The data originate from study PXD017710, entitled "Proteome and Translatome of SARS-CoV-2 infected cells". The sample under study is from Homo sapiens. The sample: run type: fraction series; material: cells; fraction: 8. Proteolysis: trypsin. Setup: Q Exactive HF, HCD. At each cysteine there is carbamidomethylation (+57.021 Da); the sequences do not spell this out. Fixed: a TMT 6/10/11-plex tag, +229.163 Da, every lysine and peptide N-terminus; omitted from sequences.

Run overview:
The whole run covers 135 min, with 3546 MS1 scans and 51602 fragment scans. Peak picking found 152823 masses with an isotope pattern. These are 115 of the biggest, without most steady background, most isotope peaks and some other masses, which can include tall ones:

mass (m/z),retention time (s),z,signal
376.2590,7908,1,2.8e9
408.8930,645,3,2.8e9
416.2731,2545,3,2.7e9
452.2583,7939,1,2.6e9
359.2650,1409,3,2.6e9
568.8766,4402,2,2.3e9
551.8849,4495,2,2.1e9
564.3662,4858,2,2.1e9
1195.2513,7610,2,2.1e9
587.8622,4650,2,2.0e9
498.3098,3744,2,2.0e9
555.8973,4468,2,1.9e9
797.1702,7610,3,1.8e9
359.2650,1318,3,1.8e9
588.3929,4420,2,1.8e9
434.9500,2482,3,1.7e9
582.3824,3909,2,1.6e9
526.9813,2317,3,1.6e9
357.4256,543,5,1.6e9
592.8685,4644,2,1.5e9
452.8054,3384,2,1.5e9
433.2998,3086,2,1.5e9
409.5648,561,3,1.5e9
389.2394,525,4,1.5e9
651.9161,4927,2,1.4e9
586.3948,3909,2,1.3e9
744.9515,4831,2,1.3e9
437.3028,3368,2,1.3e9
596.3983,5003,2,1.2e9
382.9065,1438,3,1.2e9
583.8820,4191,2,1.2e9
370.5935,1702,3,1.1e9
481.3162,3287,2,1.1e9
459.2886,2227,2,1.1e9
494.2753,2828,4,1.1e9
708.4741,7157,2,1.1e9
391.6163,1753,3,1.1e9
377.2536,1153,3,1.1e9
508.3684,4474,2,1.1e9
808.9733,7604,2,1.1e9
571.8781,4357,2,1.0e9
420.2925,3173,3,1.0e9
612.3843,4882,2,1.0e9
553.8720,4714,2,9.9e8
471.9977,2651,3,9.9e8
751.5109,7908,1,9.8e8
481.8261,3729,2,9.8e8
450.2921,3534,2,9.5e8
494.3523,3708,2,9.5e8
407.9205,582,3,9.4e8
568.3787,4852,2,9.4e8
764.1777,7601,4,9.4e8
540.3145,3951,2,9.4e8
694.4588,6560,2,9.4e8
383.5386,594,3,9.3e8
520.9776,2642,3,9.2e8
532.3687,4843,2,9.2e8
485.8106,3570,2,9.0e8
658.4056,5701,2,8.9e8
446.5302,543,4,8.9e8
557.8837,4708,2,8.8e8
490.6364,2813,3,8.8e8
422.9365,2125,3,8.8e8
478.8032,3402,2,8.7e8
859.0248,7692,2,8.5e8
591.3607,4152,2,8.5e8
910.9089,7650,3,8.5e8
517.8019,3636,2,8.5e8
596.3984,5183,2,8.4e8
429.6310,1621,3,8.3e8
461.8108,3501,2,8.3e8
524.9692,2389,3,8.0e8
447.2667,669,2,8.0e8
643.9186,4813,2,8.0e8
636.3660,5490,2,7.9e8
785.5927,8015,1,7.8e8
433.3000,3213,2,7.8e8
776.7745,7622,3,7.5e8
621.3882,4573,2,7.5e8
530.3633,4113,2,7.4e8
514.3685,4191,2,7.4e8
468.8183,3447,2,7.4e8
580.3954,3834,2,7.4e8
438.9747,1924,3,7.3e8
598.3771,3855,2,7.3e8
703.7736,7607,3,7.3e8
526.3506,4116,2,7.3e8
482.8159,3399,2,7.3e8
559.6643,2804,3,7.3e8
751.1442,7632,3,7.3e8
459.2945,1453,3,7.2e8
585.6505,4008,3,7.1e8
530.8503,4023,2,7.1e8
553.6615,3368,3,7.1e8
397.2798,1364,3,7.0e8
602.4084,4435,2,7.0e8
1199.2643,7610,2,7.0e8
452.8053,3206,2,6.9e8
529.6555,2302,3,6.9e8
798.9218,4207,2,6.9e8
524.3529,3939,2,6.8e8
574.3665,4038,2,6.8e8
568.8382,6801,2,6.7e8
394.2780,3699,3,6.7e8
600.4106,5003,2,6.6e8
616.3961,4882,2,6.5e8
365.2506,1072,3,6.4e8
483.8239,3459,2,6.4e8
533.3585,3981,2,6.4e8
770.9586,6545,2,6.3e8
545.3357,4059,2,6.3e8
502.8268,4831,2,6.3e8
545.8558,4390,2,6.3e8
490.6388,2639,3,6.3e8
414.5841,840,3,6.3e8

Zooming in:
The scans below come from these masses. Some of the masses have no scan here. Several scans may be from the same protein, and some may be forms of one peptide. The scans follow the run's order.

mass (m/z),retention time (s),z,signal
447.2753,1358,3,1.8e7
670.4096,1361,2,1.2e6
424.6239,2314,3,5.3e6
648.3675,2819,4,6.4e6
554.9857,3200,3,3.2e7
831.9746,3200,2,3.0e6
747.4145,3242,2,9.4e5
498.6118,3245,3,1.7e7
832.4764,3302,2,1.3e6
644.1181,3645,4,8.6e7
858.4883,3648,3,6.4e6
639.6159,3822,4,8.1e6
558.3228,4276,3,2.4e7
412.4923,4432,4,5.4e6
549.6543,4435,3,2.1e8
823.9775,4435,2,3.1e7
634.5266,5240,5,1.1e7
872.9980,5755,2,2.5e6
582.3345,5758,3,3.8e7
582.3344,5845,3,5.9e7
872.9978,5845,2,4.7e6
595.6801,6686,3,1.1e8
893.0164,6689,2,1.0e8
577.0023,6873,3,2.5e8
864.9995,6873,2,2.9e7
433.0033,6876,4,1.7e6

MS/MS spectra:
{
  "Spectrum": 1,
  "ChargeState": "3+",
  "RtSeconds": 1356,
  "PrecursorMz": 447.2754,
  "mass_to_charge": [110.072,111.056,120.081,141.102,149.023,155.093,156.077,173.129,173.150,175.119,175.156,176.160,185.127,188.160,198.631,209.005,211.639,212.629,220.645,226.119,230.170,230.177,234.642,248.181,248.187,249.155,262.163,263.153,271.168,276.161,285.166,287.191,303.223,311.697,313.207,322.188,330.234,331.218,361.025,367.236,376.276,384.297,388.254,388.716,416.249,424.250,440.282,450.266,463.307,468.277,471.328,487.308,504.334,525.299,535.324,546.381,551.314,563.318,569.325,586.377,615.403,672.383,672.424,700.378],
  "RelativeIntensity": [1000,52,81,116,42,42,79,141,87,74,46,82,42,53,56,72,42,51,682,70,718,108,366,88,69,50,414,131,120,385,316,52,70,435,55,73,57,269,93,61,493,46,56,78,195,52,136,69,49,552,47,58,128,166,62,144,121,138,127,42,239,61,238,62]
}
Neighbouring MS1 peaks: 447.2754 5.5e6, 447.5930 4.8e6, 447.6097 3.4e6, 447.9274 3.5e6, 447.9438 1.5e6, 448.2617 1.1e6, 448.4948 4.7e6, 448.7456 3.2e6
Peak annotations: {"y1": 376.28, "y3": 546.38, "y4": 615.40, "y5": 672.42, "b1": 331.22, "b2": 468.28, "b2++": 234.64, "b3": 569.33, "b3++": 285.17, "b2-H2O": 450.27, "b3-H2O": 551.31, "b3-H2O++": 276.16, "b6-H2O++": 388.72, "a1": 303.22, "a2": 440.28, "int(VGS[Dehydrated])": 226.12, "immonium H": 110.07, "whole tag": 230.17}
Peptide matches: {"THTVGS[Dehydrated]VAK": "90%"}

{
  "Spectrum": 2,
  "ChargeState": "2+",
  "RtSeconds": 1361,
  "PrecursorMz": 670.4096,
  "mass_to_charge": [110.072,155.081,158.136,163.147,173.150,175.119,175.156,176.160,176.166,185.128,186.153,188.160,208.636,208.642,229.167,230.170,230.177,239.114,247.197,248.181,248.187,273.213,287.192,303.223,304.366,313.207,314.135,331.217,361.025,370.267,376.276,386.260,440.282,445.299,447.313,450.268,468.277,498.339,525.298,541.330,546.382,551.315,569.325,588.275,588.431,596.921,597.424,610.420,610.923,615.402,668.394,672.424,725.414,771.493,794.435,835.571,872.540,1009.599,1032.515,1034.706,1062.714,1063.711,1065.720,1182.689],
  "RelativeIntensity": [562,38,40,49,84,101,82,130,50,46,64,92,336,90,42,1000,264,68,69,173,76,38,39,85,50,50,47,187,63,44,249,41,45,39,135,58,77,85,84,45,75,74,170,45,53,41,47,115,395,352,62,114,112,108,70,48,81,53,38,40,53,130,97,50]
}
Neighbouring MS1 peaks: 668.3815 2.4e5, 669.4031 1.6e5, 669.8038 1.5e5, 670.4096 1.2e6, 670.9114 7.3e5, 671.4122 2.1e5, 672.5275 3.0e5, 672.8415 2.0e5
The same neutral mass as scan 1, in a different charge state and at about the same time. Shared peaks include scan 1's b1, b2, b3, y1, y3, y4 and y5.
Peak annotations: {"y1": 376.28, "y2": 447.31, "y3": 546.38, "y4": 615.40, "y5": 672.42, "y6": 771.49, "y7": 872.54, "y8": 1009.60, "b1": 331.22, "b2": 468.28, "b3": 569.33, "b4": 668.39, "b5": 725.41, "b6": 794.44, "b2-H2O": 450.27, "b3-H2O": 551.32, "a1": 303.22, "a2": 440.28, "a3": 541.33, "immonium H": 110.07, "whole tag": 230.17}
Peptide matches: {"THTVGS[Dehydrated]VAK": "90%"}

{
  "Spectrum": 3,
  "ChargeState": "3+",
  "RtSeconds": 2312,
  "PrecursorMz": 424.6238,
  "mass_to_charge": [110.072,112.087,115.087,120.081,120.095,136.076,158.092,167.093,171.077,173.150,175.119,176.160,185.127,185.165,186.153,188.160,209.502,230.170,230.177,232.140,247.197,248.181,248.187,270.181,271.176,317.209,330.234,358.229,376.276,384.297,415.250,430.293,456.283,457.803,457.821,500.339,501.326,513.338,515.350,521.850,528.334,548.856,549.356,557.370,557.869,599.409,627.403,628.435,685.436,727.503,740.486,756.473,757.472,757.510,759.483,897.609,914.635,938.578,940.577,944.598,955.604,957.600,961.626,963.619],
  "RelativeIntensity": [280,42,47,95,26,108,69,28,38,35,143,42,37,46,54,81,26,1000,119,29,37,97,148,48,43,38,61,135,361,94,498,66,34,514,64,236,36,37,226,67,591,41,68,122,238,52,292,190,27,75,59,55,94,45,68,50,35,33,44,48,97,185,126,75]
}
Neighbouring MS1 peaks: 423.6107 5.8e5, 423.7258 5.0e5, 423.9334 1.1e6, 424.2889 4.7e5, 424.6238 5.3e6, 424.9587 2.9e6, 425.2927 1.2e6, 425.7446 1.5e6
Peak annotations: {"y1": 376.28, "y6": 914.64, "y6++": 457.82, "b1": 358.23, "b2": 415.25, "b3": 528.33, "b4": 627.40, "b5": 740.49, "y2-NH3": 515.35, "y3-NH3": 628.44, "y4-NH3": 727.50, "y6-NH3": 897.61, "a1": 330.23, "a3": 500.34, "a4": 599.41, "int(GLV)": 270.18, "immonium R-NH3": 112.09, "whole tag": 230.17}
Peptide matches: {"QGLVIRK": "99%"}

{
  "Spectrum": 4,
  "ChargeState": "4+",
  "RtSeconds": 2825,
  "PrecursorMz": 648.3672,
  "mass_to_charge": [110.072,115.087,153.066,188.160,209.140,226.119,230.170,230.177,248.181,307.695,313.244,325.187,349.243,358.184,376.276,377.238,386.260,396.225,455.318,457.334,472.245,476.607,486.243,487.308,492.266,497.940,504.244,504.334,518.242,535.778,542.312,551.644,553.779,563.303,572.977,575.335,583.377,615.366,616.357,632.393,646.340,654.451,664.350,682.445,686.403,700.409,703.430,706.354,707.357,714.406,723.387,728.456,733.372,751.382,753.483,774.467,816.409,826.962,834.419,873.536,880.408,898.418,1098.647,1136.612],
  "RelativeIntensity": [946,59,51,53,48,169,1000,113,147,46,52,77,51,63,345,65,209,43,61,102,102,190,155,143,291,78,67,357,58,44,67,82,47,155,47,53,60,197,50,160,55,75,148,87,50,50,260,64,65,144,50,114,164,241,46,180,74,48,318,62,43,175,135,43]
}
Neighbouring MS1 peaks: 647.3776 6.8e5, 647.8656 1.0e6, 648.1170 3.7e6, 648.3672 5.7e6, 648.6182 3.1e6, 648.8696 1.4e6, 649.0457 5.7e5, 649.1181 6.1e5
Peak annotations: {"y1": 376.28, "y2": 504.33, "y3": 632.39, "y4": 703.43, "y5": 774.47, "y6": 873.54, "y8": 1098.65, "y9++": 728.46, "b1": 377.24, "b2": 492.27, "b3": 563.30, "b4": 664.35, "b5": 751.38, "b6": 898.42, "b7++": 518.24, "b9+++": 497.94, "b11+++": 572.98, "y2-NH3": 487.31, "y3-NH3": 615.37, "y4-NH3": 686.40, "b4-H2O": 646.34, "b5-H2O": 733.37, "b6-CH4SO": 834.42, "b6-H2O": 880.41, "a1": 349.24, "a5": 723.39, "int(PQ)": 226.12, "int(PQV)": 325.19, "int(PQVA)": 396.23, "int(KP)": 455.32, "int(VK)": 457.33, "int(KPQ)": 583.38, "int(VKPQ)": 682.45, "immonium H": 110.07, "whole tag": 230.17}
Peptide matches: {"FDATSM[Oxidation]HVKPQVAAQQK isolated at M+1": "99%"}

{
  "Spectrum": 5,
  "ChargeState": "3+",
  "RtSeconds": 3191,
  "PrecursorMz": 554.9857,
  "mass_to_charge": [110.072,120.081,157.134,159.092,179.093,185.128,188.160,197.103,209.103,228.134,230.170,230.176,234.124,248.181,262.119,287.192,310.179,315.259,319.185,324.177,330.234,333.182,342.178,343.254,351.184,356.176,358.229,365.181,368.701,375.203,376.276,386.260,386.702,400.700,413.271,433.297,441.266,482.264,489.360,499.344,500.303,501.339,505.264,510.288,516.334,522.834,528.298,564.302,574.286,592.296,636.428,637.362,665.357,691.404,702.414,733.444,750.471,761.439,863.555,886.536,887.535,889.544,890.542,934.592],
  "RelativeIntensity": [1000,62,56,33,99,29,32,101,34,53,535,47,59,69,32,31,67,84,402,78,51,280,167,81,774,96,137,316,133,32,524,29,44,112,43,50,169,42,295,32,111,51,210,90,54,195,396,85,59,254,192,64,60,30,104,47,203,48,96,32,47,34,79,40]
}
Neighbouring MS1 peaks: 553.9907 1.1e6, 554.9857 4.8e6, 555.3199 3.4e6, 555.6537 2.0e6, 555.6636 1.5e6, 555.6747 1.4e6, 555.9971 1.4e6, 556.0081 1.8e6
Peak annotations: {"y1": 376.28, "y2": 489.36, "y3": 636.43, "y4": 750.47, "y5": 863.56, "y6": 934.59, "b1": 287.19, "b2": 358.23, "b3": 505.26, "b4": 592.30, "b5++": 365.18, "b6++": 400.70, "y4-NH3": 733.44, "b3-CH4SO": 441.27, "b4-CH4SO": 528.30, "b4-H2O": 574.29, "b5-CH4SO": 665.36, "b5-H2O++": 356.18, "a2": 330.23, "a4": 564.30, "int(AL-CO)": 157.13, "int(AL)": 185.13, "int(HA)": 209.10, "int(LN)": 228.13, "int(NF-CO)": 234.12, "int(NF)": 262.12, "int(LNF)": 375.20, "immonium H": 110.07, "immonium F": 120.08, "whole tag": 230.17}
Peptide matches: {"GAM[Oxidation]SHALNFIK": "99%"}

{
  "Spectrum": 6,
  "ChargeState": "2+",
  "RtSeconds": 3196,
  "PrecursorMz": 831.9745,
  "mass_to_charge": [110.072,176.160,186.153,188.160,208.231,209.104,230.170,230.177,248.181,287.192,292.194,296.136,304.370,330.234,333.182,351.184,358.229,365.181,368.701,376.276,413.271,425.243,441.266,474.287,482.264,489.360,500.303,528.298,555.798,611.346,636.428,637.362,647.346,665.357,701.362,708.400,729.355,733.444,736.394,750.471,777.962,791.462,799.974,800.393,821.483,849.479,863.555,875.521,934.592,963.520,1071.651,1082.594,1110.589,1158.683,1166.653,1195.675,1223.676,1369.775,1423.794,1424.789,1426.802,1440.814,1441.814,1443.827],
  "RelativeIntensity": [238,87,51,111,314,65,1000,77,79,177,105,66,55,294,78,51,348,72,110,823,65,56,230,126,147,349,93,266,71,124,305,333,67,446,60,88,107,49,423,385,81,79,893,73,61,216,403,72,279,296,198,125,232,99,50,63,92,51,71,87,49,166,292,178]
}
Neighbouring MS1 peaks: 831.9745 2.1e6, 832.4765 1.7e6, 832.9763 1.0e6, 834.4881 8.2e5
The same neutral mass as scan 5, in a different charge state and at about the same time. Recurring here: scan 5's b2, b5++, y1, y2, y3, y4, y5 and y6.
Peak annotations: {"y1": 376.28, "y2": 489.36, "y3": 636.43, "y4": 750.47, "y5": 863.56, "y6": 934.59, "y7": 1071.65, "y8": 1158.68, "b1": 287.19, "b2": 358.23, "b5": 729.36, "b5++": 365.18, "b6": 800.39, "y4-NH3": 733.44, "b3-CH4SO": 441.27, "b4-CH4SO": 528.30, "b5-CH4SO": 665.36, "b6-CH4SO": 736.39, "b7-CH4SO": 849.48, "b8-CH4SO": 963.52, "b9-CH4SO": 1110.59, "b10-CH4SO": 1223.68, "a2": 330.23, "a5": 701.36, "p-CH4SO++": 799.97, "int(SHA)": 296.14, "immonium H": 110.07, "whole tag": 230.17}
Peptide matches: {"GAM[Oxidation]SHALNFIK": "99%"}

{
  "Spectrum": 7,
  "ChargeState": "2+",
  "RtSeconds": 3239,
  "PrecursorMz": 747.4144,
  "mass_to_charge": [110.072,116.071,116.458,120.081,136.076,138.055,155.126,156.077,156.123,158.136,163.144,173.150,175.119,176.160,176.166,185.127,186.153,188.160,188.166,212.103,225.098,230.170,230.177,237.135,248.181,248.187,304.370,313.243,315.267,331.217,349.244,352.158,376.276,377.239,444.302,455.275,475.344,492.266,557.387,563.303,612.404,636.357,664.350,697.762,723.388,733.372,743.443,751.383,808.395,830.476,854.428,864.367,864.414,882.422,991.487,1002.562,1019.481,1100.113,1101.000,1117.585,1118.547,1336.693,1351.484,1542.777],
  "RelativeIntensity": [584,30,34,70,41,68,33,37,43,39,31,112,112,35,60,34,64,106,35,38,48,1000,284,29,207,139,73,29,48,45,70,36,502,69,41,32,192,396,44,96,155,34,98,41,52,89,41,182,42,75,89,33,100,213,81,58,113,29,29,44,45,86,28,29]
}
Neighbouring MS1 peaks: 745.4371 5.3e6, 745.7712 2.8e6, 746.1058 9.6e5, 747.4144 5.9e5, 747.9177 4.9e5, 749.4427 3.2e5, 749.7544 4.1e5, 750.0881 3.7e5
Peak annotations: {"y1": 376.28, "y2": 475.34, "y3": 612.40, "y4": 743.44, "y5": 830.48, "y7": 1002.56, "y8": 1117.59, "b1": 377.24, "b2": 492.27, "b3": 563.30, "b4": 664.35, "b5": 751.38, "b6": 882.42, "b7": 1019.48, "b8": 1118.55, "b5-H2O": 733.37, "b6-H2O": 864.41, "a1": 349.24, "a4": 636.36, "a5": 723.39, "a6": 854.43, "a7": 991.49, "int(HV)": 237.14, "immonium H": 110.07, "immonium F": 120.08, "whole tag": 230.17}
Peptide matches: {"FDATSMHVK": "99%"}

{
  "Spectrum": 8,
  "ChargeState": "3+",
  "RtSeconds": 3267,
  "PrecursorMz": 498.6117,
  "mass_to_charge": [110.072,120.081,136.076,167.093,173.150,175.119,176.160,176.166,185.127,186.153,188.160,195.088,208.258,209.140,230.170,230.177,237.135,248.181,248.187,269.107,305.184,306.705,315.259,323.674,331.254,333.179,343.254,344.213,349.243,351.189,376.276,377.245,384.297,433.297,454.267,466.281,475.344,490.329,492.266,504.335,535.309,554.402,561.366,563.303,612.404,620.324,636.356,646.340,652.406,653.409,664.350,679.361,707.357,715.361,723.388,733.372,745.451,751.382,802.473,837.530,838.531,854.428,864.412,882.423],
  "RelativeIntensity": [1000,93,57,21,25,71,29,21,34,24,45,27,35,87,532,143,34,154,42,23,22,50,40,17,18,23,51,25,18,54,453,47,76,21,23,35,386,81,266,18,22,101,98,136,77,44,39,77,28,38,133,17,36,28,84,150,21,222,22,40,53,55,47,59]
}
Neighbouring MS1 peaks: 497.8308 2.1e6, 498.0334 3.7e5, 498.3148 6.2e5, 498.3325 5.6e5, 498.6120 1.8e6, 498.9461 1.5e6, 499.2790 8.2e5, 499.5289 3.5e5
Same neutral mass as scan 7, at another charge and at about the same time. Shared peaks include scan 7's b2, b3, b4, b5, b6, y1, y2 and y3.
Peak annotations: {"y1": 376.28, "y2": 475.34, "y3": 612.40, "y3++": 306.71, "b2": 492.27, "b3": 563.30, "b4": 664.35, "b5": 751.38, "b6": 882.42, "b4-H2O": 646.34, "b5-H2O": 733.37, "b6-H2O": 864.41, "a1": 349.24, "a3": 535.31, "a4": 636.36, "a5": 723.39, "a6": 854.43, "int(HV-CO)": 209.14, "int(HV)": 237.14, "int(MH)": 269.11, "immonium H": 110.07, "immonium F": 120.08, "whole tag": 230.17}
Peptide matches: {"FDATSMHVK": "99%"}

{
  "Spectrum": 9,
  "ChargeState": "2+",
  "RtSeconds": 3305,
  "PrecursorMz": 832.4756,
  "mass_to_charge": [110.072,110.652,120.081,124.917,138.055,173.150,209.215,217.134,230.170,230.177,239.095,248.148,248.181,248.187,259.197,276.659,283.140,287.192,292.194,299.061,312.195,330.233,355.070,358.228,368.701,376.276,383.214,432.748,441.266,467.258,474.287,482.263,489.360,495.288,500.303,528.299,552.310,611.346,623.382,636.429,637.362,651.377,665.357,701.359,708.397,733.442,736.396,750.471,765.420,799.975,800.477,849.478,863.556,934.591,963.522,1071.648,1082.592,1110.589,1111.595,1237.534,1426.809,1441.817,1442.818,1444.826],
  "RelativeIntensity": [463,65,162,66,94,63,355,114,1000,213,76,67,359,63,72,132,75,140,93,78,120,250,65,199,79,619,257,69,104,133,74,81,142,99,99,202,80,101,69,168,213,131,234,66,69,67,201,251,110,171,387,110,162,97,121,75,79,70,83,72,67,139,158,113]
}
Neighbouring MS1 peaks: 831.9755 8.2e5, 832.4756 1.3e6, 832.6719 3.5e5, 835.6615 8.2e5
Peak annotations: {"y1": 376.28, "y2": 489.36, "y3": 636.43, "y4": 750.47, "y5": 863.56, "y6": 934.59, "y7": 1071.65, "b1": 287.19, "b2": 358.23, "y4-NH3": 733.44, "b3-CH4SO": 441.27, "b4-CH4SO": 528.30, "b5-CH4SO": 665.36, "b6-CH4SO": 736.40, "b7-CH4SO": 849.48, "b8-CH4SO": 963.52, "b9-CH4SO": 1110.59, "a1": 259.20, "a2": 330.23, "p-CH4SO++": 799.98, "immonium H": 110.07, "immonium F": 120.08, "whole tag": 230.17, "p-CH4SO++ M+1": 800.48, "b9-CH4SO M+1": 1111.60}
Peptide matches: {"GAM[Oxidation]SHALNFIK isolated at M+1": "99%"}

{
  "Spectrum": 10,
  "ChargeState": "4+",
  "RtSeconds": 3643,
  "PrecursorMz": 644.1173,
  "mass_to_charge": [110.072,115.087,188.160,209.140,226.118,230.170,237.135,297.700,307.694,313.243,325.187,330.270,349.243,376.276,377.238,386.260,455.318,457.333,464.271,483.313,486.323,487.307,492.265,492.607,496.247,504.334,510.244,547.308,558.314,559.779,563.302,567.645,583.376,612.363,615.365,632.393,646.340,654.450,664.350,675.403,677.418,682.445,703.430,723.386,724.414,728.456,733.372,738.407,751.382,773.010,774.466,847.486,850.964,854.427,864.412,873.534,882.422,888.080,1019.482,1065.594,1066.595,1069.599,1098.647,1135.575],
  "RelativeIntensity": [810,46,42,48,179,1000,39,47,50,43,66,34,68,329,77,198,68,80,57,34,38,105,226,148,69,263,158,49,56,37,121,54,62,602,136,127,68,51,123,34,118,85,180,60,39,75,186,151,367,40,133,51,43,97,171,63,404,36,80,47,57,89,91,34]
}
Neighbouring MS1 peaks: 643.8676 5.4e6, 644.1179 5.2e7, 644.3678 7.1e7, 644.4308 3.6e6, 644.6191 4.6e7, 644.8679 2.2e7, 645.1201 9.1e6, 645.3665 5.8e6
Against scan 7, the neutral mass is about 1079.63 Da heavier. Recurring here: scan 7's b1, b2, b3, b4, b5, b6, b7 and y1.
Peak annotations: {"y1": 376.28, "y2": 504.33, "y3": 632.39, "y4": 703.43, "y5": 774.47, "y6": 873.53, "y8": 1098.65, "y9++": 728.46, "b1": 377.24, "b2": 492.27, "b3": 563.30, "b4": 664.35, "b5": 751.38, "b6": 882.42, "b7": 1019.48, "b7++": 510.24, "b8++": 559.78, "b9++": 738.41, "b9+++": 492.61, "b11++": 850.96, "b11+++": 567.65, "y2-H2O": 486.32, "y2-NH3": 487.31, "y3-NH3": 615.37, "b4-H2O": 646.34, "b5-H2O": 733.37, "b6-H2O": 864.41, "a1": 349.24, "a2": 464.27, "a5": 723.39, "a6": 854.43, "int(HV-CO)": 209.14, "int(PQ)": 226.12, "int(HV)": 237.14, "int(PQV)": 325.19, "int(KP)": 455.32, "int(VK)": 457.33, "int(KPQ)": 583.38, "int(VKPQ)": 682.45, "immonium H": 110.07, "whole tag": 230.17}
Peptide matches: {"FDATSMHVKPQVAAQQK": "99%"}

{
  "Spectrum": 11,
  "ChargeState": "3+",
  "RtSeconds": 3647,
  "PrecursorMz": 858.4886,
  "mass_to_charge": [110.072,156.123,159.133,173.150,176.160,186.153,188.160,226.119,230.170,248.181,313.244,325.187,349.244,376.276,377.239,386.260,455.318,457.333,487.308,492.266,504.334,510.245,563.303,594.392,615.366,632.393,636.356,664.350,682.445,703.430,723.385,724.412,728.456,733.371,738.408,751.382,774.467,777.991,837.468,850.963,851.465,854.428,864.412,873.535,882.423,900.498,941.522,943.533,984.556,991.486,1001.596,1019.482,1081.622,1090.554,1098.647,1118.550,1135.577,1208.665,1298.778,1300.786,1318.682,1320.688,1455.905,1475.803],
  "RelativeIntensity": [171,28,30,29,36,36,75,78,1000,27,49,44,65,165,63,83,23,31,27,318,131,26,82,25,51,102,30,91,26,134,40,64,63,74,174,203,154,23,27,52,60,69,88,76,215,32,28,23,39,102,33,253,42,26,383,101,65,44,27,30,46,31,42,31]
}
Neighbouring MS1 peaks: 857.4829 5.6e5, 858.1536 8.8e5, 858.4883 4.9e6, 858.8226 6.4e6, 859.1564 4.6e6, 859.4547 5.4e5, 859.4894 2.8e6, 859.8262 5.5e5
The same neutral mass as scan 10, in a different charge state and at about the same time. The peaks in common include scan 10's y1, y2, y3, y4, y5, y6, y8 and y9++.
Peak annotations: {"y1": 376.28, "y2": 504.33, "y3": 632.39, "y4": 703.43, "y5": 774.47, "y6": 873.54, "y7": 1001.60, "y8": 1098.65, "y9": 1455.91, "y9++": 728.46, "y10++": 777.99, "b1": 377.24, "b2": 492.27, "b3": 563.30, "b4": 664.35, "b5": 751.38, "b6": 882.42, "b7": 1019.48, "b7++": 510.25, "b8": 1118.55, "b9": 1475.80, "b9++": 738.41, "b11++": 850.96, "b12++": 900.50, "y2-NH3": 487.31, "y3-NH3": 615.37, "y8-NH3": 1081.62, "b5-H2O": 733.37, "b6-H2O": 864.41, "a1": 349.24, "a4": 636.36, "a5": 723.39, "a6": 854.43, "a7": 991.49, "a8": 1090.55, "int(PQ)": 226.12, "int(PQV)": 325.19, "int(KP)": 455.32, "int(VK)": 457.33, "int(HVK)": 594.39, "int(VKPQ)": 682.45, "immonium H": 110.07, "whole tag": 230.17, "b11++ M+1": 851.47}
Peptide matches: {"FDATSMHVKPQVAAQQK": "99%"}

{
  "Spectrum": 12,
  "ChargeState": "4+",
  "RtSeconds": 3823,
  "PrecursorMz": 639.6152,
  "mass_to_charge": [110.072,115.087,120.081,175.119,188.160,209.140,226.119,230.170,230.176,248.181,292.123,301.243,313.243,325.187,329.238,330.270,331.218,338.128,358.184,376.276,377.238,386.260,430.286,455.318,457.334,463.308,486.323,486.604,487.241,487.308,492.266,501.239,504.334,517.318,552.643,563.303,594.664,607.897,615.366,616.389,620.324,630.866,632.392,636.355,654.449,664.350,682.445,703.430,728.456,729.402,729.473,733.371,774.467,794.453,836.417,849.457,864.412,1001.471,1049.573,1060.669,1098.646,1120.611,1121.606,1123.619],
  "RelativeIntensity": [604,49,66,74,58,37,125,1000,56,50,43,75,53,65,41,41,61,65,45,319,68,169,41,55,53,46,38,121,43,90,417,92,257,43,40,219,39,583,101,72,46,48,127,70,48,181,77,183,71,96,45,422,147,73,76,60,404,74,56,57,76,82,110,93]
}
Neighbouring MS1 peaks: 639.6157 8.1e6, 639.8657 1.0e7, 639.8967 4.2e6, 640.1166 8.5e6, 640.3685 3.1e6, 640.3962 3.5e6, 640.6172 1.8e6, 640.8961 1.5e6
Compared with scan 10, this peptide measures about 18.01 Da lighter. Shared peaks include scan 10's b4, y1, y2, y3, y4, y5, y8 and y9++. Shifted by that mass, divided by the ion's charge: that scan's b5 to 733.37, b6 to 864.41, b7 to 1001.47, b7++ to 501.24, b9++ to 729.40.
Peak annotations: {"y1": 376.28, "y2": 504.33, "y3": 632.39, "y4": 703.43, "y5": 774.47, "y8": 1098.65, "y9++": 728.46, "b1": 377.24, "b2": 492.27, "b3": 563.30, "b4": 664.35, "b5": 733.37, "b6": 864.41, "b7": 1001.47, "b7++": 501.24, "b9++": 729.40, "b9+++": 486.60, "b12+++": 594.66, "y2-H2O": 486.32, "y2-NH3": 487.31, "y3-NH3": 615.37, "a4": 636.36, "a6": 836.42, "int(PQ)": 226.12, "int(PQV)": 325.19, "int(S[Dehydrated]MH)": 338.13, "int(KP)": 455.32, "int(VK)": 457.33, "int(VKPQ)": 682.45, "immonium H": 110.07, "immonium F": 120.08, "whole tag": 230.17}
Peptide matches: {"FDATS[Dehydrated]MHVKPQVAAQQK": "90%"}

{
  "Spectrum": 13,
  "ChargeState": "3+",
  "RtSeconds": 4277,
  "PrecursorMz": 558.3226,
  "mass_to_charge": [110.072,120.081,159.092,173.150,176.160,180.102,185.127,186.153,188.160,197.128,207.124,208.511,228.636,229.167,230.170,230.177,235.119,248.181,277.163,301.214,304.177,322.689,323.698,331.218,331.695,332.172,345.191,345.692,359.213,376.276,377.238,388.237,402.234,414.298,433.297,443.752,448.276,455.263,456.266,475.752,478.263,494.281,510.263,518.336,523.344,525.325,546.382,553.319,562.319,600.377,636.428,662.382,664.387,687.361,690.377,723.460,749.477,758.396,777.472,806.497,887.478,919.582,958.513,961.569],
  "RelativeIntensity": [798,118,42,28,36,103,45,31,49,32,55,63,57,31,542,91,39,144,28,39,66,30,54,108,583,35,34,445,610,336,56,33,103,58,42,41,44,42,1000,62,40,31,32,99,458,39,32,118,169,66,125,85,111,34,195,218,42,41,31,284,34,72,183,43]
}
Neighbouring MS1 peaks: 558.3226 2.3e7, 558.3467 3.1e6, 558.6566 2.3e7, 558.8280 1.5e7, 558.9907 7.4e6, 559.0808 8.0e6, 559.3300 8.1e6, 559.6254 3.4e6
Peak annotations: {"y1": 376.28, "y2": 523.34, "y3": 636.43, "y4": 723.46, "b1": 359.21, "b2": 456.27, "b3": 553.32, "b4": 690.38, "b4++": 345.69, "b5++": 402.23, "b6++": 475.75, "y5-CH4SO": 806.50, "y6-CH4SO": 919.58, "b7-H2O++": 510.26, "a1": 331.22, "a3": 525.33, "a4": 662.38, "int(PH-CO)": 207.12, "int(PH)": 235.12, "int(PPH)": 332.17, "immonium H": 110.07, "immonium F": 120.08, "whole tag": 230.17}
Peptide matches: {"EPPHLM[Oxidation]SIFK": "99%"}

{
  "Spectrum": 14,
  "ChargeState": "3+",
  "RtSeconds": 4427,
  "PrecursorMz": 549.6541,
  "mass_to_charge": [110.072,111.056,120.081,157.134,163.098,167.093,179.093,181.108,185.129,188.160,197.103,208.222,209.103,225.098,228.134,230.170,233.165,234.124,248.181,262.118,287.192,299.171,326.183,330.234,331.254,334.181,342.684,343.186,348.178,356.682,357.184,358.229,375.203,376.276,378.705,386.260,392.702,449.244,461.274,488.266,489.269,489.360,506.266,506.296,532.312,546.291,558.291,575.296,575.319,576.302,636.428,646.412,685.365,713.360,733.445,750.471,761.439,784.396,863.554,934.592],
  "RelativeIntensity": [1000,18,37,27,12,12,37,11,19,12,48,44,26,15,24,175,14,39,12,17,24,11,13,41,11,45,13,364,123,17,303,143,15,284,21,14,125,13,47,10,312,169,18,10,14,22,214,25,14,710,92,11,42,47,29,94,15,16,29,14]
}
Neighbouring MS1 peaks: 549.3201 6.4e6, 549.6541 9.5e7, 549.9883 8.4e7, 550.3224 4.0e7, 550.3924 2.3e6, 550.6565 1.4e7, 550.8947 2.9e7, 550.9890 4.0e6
Relative to scan 6, this peptide measures about 15.99 Da lighter. The peaks in common include that scan's b1, b2, y1, y2, y3, y4, y5 and y6. Moved by the same mass, divided by the ion's charge: that scan's b5 to 713.36, b5++ to 357.18, b6 to 784.40.
Peak annotations: {"y1": 376.28, "y2": 489.36, "y3": 636.43, "y4": 750.47, "y5": 863.55, "y6": 934.59, "b1": 287.19, "b2": 358.23, "b3": 489.27, "b4": 576.30, "b5": 713.36, "b5++": 357.18, "b6": 784.40, "b6++": 392.70, "b7++": 449.24, "b8++": 506.27, "y4-NH3": 733.45, "b4-H2O": 558.29, "b5-H2O++": 348.18, "a2": 330.23, "a3": 461.27, "a5": 685.37, "int(AL-CO)": 157.13, "int(HA-CO)": 181.11, "int(AL)": 185.13, "int(SH-CO)": 197.10, "int(HA)": 209.10, "int(SH)": 225.10, "int(LN)": 228.13, "int(NF-CO)": 234.12, "int(NF)": 262.12, "int(ALN)": 299.17, "int(LNF)": 375.20, "immonium H": 110.07, "immonium F": 120.08, "whole tag": 230.17}
Peptide matches: {"GAMSHALNFIK": "99%"}

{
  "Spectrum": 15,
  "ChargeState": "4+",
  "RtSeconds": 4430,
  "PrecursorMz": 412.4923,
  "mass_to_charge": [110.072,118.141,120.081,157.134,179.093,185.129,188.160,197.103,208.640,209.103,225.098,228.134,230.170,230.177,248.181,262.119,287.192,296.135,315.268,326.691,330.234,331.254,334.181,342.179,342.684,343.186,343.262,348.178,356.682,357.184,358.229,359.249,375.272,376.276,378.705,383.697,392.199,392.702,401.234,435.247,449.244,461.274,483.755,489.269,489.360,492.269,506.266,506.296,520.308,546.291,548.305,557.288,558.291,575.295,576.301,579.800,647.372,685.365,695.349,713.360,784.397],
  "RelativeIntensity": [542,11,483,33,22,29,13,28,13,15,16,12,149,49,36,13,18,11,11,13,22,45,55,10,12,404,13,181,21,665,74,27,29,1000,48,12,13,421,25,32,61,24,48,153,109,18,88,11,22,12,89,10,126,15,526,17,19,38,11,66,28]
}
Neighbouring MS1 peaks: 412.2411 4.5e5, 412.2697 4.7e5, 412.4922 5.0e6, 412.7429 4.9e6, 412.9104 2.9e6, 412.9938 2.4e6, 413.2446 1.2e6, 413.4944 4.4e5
Same neutral mass as scan 14, in a different charge state and at about the same time. Shared peaks include that scan's b5, b5++, b6, b6++, b7++, b8++, y1 and y2.
Peak annotations: {"y1": 376.28, "y2": 489.36, "b1": 287.19, "b2": 358.23, "b3": 489.27, "b4": 576.30, "b5": 713.36, "b5++": 357.18, "b6": 784.40, "b6++": 392.70, "b7++": 449.24, "b8++": 506.27, "b9++": 579.80, "y1-NH3": 359.25, "b4-H2O": 558.29, "b5-H2O": 695.35, "b5-H2O++": 348.18, "b6-H2O++": 383.70, "a2": 330.23, "a3": 461.27, "a4": 548.31, "a5": 685.37, "int(AL-CO)": 157.13, "int(AL)": 185.13, "int(SH-CO)": 197.10, "int(HA)": 209.10, "int(SH)": 225.10, "int(LN)": 228.13, "int(NF)": 262.12, "int(SHA)": 296.14, "immonium H": 110.07, "immonium F": 120.08, "whole tag": 230.17}
Peptide matches: {"GAMSHALNFIK": "99%"}

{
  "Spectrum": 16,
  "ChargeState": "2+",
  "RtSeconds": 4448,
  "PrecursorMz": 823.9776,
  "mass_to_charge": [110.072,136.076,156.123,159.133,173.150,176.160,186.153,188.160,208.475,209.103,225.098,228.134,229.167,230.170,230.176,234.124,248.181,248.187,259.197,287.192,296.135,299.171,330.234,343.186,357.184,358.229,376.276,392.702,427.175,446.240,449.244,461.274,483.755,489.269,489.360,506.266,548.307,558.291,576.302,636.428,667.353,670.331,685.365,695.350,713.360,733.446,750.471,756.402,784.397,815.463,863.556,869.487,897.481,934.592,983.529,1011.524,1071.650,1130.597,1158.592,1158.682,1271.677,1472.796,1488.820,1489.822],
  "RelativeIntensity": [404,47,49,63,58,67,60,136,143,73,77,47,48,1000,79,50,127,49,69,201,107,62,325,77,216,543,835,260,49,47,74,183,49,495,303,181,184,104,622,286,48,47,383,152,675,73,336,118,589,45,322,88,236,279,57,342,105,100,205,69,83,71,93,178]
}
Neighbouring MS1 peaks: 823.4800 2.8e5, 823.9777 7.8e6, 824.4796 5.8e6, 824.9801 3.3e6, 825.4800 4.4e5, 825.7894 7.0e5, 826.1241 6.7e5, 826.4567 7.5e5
The same neutral mass as scan 14, at another charge and at about the same time. The peaks in common include that scan's b7++, b8++, y1, y2, y3, y4, y5 and y6.
Peak annotations: {"y1": 376.28, "y2": 489.36, "y3": 636.43, "y4": 750.47, "y5": 863.56, "y6": 934.59, "y7": 1071.65, "y8": 1158.68, "b1": 287.19, "b2": 358.23, "b3": 489.27, "b4": 576.30, "b5": 713.36, "b5++": 357.18, "b6": 784.40, "b6++": 392.70, "b7": 897.48, "b7++": 449.24, "b8": 1011.52, "b8++": 506.27, "b9": 1158.59, "b10": 1271.68, "y4-NH3": 733.45, "b4-H2O": 558.29, "b5-H2O": 695.35, "a1": 259.20, "a2": 330.23, "a3": 461.27, "a4": 548.31, "a5": 685.37, "a6": 756.40, "a7": 869.49, "a8": 983.53, "a9": 1130.60, "p-NH3++": 815.46, "int(HA)": 209.10, "int(SH)": 225.10, "int(LN)": 228.13, "int(SHA)": 296.14, "int(ALN)": 299.17, "int(AMSH)": 427.18, "int(ALNF)": 446.24, "immonium H": 110.07, "whole tag": 230.17}
Peptide matches: {"GAMSHALNFIK": "99%"}

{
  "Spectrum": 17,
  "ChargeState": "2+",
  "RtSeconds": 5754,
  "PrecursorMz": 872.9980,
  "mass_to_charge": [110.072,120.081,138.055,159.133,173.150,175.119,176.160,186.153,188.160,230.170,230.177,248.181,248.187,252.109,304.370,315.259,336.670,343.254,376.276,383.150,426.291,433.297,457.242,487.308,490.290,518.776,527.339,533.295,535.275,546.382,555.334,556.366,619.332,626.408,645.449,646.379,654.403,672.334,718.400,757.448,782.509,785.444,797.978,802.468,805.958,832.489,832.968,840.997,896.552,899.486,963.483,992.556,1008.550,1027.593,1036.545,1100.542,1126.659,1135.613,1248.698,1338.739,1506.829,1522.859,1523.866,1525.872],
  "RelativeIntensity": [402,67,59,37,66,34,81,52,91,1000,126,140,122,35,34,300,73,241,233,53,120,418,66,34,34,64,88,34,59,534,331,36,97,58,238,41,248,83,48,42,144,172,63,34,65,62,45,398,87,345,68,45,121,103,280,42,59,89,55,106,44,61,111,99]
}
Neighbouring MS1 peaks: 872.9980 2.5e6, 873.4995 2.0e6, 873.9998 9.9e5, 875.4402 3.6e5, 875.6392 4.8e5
Peak annotations: {"y1": 376.28, "y2": 433.30, "y3": 546.38, "y4": 645.45, "y5": 782.51, "y6": 896.55, "y7": 1027.59, "y8": 1126.66, "b1": 343.25, "b2": 490.29, "b3": 619.33, "b4": 718.40, "b6": 963.48, "b7": 1100.54, "y10-CH4SO": 1338.74, "b2-CH4SO": 426.29, "b3-CH4SO": 555.33, "b4-CH4SO": 654.40, "b5-CH4SO": 785.44, "b6-CH4SO": 899.49, "b7-CH4SO": 1036.55, "b8-CH4SO": 1135.61, "b9-CH4SO": 1248.70, "a1": 315.26, "p-CH4SO++": 841.00, "int(MNH)": 383.15, "immonium H": 110.07, "whole tag": 230.17}
Peptide matches: {"LM[Oxidation]EVMNHVLGK": "99%"}

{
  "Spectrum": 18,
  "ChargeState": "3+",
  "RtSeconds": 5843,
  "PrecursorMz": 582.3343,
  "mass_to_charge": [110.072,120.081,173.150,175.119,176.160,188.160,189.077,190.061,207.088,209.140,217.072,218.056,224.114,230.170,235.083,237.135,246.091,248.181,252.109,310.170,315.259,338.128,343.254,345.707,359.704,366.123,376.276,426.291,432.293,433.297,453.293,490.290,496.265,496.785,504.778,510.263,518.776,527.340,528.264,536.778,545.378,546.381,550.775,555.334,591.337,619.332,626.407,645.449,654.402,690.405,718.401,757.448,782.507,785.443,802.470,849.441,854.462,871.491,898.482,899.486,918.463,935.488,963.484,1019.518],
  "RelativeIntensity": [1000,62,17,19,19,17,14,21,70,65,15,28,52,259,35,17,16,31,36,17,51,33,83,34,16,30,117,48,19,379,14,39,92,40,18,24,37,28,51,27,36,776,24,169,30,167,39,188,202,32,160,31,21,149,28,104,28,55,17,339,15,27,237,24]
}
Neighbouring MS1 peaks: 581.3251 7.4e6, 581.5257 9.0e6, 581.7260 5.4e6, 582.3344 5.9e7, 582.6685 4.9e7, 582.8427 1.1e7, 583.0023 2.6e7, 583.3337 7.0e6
Same neutral mass as scan 17, in a different charge state. Recurring here: scan 17's b3, b4, b6, y1, y2, y3, y4 and y5.
Peak annotations: {"y1": 376.28, "y2": 433.30, "y3": 546.38, "y4": 645.45, "y5": 782.51, "b1": 343.25, "b2": 490.29, "b3": 619.33, "b4": 718.40, "b5": 849.44, "b6": 963.48, "b7++": 550.78, "b2-CH4SO": 426.29, "b3-CH4SO": 555.33, "b4-CH4SO": 654.40, "b5-CH4SO": 785.44, "b6-CH4SO": 899.49, "a1": 315.26, "a3": 591.34, "a4": 690.41, "a6": 935.49, "int(HV-CO)": 209.14, "int(NH-CO)": 224.11, "int(HV)": 237.14, "int(MN)": 246.09, "int(NH)": 252.11, "immonium H": 110.07, "whole tag": 230.17}
Peptide matches: {"LM[Oxidation]EVMNHVLGK": "99%"}

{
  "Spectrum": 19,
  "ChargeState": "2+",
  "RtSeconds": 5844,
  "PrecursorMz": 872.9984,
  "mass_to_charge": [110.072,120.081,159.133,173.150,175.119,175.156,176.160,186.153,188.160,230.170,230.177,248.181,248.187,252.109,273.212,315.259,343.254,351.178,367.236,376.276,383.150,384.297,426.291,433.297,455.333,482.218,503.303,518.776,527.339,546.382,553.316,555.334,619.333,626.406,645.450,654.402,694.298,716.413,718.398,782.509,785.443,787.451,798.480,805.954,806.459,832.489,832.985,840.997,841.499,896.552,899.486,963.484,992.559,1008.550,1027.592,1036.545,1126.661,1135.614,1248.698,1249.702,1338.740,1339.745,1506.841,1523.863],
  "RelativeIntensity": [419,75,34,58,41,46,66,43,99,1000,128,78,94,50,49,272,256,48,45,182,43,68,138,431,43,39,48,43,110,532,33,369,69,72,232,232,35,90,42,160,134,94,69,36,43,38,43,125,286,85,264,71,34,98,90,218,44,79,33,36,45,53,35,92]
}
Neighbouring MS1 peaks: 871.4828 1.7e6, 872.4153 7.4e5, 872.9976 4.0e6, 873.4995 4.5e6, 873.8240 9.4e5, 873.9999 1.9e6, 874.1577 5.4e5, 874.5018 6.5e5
Same precursor as scan 17, but 2 min later. Shared peaks include scan 17's y1, y2, y3, y4, y5, y6, y7 and y8.
Peak annotations: {"y1": 376.28, "y2": 433.30, "y3": 546.38, "y4": 645.45, "y5": 782.51, "y6": 896.55, "y7": 1027.59, "y8": 1126.66, "b1": 343.25, "b3": 619.33, "b4": 718.40, "b6": 963.48, "y10-CH4SO": 1338.74, "b2-CH4SO": 426.29, "b3-CH4SO": 555.33, "b4-CH4SO": 654.40, "b5-CH4SO": 785.44, "b6-CH4SO": 899.49, "b7-CH4SO": 1036.55, "b8-CH4SO": 1135.61, "b9-CH4SO": 1248.70, "a1": 315.26, "p-CH4SO++": 841.00, "int(NHV)": 351.18, "int(MNH)": 383.15, "int(VMNH)": 482.22, "immonium H": 110.07, "whole tag": 230.17, "b9-CH4SO M+1": 1249.70, "y10-CH4SO M+1": 1339.75}
Peptide matches: {"LM[Oxidation]EVMNHVLGK": "99%"}

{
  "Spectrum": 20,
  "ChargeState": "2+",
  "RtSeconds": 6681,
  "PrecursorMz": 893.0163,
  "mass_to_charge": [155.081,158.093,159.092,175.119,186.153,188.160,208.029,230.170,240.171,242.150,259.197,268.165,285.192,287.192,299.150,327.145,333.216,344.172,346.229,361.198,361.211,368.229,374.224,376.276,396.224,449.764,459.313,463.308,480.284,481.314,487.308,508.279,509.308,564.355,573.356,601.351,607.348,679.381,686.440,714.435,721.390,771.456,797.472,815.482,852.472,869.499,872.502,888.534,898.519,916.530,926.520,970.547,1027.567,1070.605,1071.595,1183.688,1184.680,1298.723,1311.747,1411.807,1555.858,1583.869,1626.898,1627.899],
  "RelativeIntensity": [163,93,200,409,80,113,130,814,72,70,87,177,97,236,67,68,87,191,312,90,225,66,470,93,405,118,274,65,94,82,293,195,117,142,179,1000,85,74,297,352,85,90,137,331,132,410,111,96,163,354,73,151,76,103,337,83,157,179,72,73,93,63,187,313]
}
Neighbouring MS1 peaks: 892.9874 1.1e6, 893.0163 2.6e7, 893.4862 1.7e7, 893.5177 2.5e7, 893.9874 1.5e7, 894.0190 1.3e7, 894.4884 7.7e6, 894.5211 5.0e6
Peak annotations: {"y1": 175.12, "y2": 361.20, "y7": 869.50, "y8": 970.55, "y9": 1071.60, "y10": 1184.68, "y11": 1298.72, "y12": 1411.81, "b1": 287.19, "b2": 374.22, "b3": 487.31, "b4": 601.35, "b5": 714.44, "b6": 815.48, "b7": 916.53, "b9": 1070.61, "b10": 1183.69, "b11": 1311.75, "y1-NH3": 158.09, "y2-NH3": 344.17, "y7-NH3": 852.47, "b6-H2O": 797.47, "b7-H2O": 898.52, "a1": 259.20, "a2": 346.23, "a3": 459.31, "a4": 573.36, "a5": 686.44, "a7": 888.53, "int(PG)": 155.08, "int(LQ)": 242.15, "int(PGL)": 268.17, "int(PGLQ)": 396.22, "int(PGLQI)": 509.31, "immonium W": 159.09, "whole tag": 230.17}
Peptide matches: {"GSLNITTPGLQIWR": "99%"}
Likely co-fragmented peptide: MFVGGLSWDTSK, 2+, precursor 893.49. Ions: y1 376.28, y2 463.31, b2 508.28, y3 564.36, b3 607.35, y4 679.38, b5 721.39

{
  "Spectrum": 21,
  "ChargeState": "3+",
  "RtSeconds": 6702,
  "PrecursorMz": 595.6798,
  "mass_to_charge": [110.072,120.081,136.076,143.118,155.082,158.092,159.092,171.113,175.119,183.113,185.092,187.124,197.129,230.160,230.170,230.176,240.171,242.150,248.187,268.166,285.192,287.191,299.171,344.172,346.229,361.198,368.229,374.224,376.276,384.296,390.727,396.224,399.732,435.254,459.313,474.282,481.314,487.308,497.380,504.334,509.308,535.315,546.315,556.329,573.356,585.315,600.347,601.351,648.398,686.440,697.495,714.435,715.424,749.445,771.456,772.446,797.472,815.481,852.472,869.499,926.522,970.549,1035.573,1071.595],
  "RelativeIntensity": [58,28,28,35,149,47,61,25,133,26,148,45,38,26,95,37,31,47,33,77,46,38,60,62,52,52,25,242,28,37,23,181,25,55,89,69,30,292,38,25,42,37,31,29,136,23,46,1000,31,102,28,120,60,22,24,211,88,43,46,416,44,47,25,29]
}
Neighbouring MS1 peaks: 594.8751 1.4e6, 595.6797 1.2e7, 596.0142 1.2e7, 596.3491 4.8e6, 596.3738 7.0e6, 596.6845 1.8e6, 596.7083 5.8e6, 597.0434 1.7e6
Same neutral mass as scan 20, in a different charge state and at about the same time. Shared peaks include that scan's b4, b5, b6, y1, y2, y7, y8 and y9.
Peak annotations: {"y1": 175.12, "y2": 361.20, "y3": 474.28, "y5": 715.42, "y6": 772.45, "y7": 869.50, "y7++": 435.25, "y8": 970.55, "y9": 1071.60, "b1": 287.19, "b2": 374.22, "b3": 487.31, "b4": 601.35, "b5": 714.44, "b6": 815.48, "y1-NH3": 158.09, "y2-NH3": 344.17, "y4-NH3": 585.32, "y7-NH3": 852.47, "b6-H2O": 797.47, "a2": 346.23, "a3": 459.31, "a4": 573.36, "a5": 686.44, "int(GL-CO)": 143.12, "int(PG)": 155.08, "int(GL)": 171.11, "int(LQ)": 242.15, "int(PGL)": 268.17, "int(GLQ)": 299.17, "int(PGLQ)": 396.22, "int(PGLQI)": 509.31, "immonium W": 159.09, "whole tag": 230.17}
Peptide matches: {"GSLNITTPGLQIWR": "99%"}

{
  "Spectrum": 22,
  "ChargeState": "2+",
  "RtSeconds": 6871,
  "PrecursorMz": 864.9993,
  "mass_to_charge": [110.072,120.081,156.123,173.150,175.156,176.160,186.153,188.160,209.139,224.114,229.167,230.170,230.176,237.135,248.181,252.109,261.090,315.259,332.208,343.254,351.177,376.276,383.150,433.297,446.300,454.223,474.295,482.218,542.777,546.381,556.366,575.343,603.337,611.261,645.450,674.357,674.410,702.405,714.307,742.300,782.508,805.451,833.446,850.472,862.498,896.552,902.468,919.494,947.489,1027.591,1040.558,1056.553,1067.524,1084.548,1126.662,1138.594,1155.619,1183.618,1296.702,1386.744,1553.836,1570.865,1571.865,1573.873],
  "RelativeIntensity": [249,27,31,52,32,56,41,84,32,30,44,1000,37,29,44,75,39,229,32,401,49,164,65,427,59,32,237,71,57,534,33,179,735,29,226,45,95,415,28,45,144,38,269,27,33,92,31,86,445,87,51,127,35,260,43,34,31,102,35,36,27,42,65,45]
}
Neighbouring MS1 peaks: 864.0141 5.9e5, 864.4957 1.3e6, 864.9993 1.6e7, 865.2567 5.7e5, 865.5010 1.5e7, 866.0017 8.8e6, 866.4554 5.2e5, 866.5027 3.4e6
Against scan 18, this peptide measures about 16.00 Da lighter. Shared peaks include scan 18's b1, y1, y2, y3, y4 and y5. Shifted by that mass: that scan's b2 to 474.30, b3 to 603.34, b4 to 702.41, b5 to 833.45, b6 to 947.49.
Peak annotations: {"y1": 376.28, "y2": 433.30, "y3": 546.38, "y4": 645.45, "y5": 782.51, "y6": 896.55, "y7": 1027.59, "y8": 1126.66, "y10": 1386.74, "b1": 343.25, "b2": 474.30, "b3": 603.34, "b4": 702.41, "b5": 833.45, "b6": 947.49, "b7": 1084.55, "b7++": 542.78, "b8": 1183.62, "b9": 1296.70, "b7-NH3": 1067.52, "a1": 315.26, "a2": 446.30, "a3": 575.34, "a4": 674.41, "a5": 805.45, "a6": 919.49, "a7": 1056.55, "a8": 1155.62, "int(HV-CO)": 209.14, "int(NH-CO)": 224.11, "int(HV)": 237.14, "int(NH)": 252.11, "int(ME)": 261.09, "int(NHV)": 351.18, "int(MNH)": 383.15, "int(VMNH)": 482.22, "immonium H": 110.07, "whole tag": 230.17}
Peptide matches: {"LMEVMNHVLGK": "99%"}

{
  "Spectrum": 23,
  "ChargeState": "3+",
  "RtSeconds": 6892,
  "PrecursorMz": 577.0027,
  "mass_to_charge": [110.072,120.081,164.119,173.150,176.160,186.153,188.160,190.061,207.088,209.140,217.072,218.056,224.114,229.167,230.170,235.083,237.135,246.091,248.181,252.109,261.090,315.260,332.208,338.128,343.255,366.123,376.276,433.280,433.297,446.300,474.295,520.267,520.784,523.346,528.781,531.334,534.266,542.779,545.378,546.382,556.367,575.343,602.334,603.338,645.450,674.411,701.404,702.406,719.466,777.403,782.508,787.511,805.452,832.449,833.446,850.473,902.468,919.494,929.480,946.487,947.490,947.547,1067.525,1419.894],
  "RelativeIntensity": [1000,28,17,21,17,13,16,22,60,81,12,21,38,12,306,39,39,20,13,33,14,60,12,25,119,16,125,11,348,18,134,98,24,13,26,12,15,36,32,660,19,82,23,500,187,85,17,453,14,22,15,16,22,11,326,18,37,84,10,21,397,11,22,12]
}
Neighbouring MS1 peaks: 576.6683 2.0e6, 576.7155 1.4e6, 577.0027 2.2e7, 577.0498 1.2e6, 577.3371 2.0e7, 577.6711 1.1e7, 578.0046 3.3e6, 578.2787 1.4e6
The same neutral mass as scan 22, in a different charge state and at about the same time. Recurring here: scan 22's b5, b6, b7++, y1, y2, y3, y4 and y5.
Peak annotations: {"y1": 376.28, "y2": 433.30, "y3": 546.38, "y4": 645.45, "y5": 782.51, "b1": 343.26, "b2": 474.30, "b3": 603.34, "b4": 702.41, "b5": 833.45, "b6": 947.49, "b7++": 542.78, "b6-H2O": 929.48, "b7-NH3": 1067.53, "b7-NH3++": 534.27, "a1": 315.26, "a2": 446.30, "a3": 575.34, "a4": 674.41, "a5": 805.45, "a6": 919.49, "int(HV-CO)": 209.14, "int(NH-CO)": 224.11, "int(HV)": 237.14, "int(MN)": 246.09, "int(NH)": 252.11, "int(ME)": 261.09, "immonium H": 110.07, "whole tag": 230.17}
Peptide matches: {"LMEVMNHVLGK": "99%"}

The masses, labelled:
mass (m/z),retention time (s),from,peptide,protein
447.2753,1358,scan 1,THTVGS[Dehydrated]VAK,VIL1
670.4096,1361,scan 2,THTVGS[Dehydrated]VAK,VIL1
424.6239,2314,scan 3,QGLVIRK,VIL1
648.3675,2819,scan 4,FDATSM[Oxidation]HVKPQVAAQQK isolated at M+1,VIL1
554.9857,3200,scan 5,GAM[Oxidation]SHALNFIK,VIL1
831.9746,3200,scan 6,GAM[Oxidation]SHALNFIK,VIL1
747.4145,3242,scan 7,FDATSMHVK,VIL1
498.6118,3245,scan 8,FDATSMHVK,VIL1
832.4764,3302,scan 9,GAM[Oxidation]SHALNFIK isolated at M+1,VIL1
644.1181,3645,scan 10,FDATSMHVKPQVAAQQK,VIL1
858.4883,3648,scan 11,FDATSMHVKPQVAAQQK,VIL1
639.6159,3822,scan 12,FDATS[Dehydrated]MHVKPQVAAQQK,VIL1
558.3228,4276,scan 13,EPPHLM[Oxidation]SIFK,VIL1
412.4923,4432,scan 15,GAMSHALNFIK,VIL1
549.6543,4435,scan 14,GAMSHALNFIK,VIL1
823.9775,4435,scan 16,GAMSHALNFIK,VIL1
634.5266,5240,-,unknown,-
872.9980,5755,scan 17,LM[Oxidation]EVMNHVLGK,VIL1
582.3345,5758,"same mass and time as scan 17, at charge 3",LM[Oxidation]EVMNHVLGK,VIL1
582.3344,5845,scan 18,LM[Oxidation]EVMNHVLGK,VIL1
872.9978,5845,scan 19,LM[Oxidation]EVMNHVLGK,VIL1
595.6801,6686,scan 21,GSLNITTPGLQIWR,VIL1
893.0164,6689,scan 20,GSLNITTPGLQIWR,VIL1
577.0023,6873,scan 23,LMEVMNHVLGK,VIL1
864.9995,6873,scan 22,LMEVMNHVLGK,VIL1
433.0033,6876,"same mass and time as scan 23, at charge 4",LMEVMNHVLGK,VIL1

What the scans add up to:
- Scans 1, 2, 3, 4, 5, 6, 7, 8, 9, 10, 11, 12, 13, 14, 15, 16, 17, 18, 19, 20, 21, 22 and 23: 8 peptides of Villin-1 (VIL1, P09327). These scans cover residues 10-23, 113-119, 222-232, 310-320, 361-369, 375-391 and 484-493 of its 827 residues.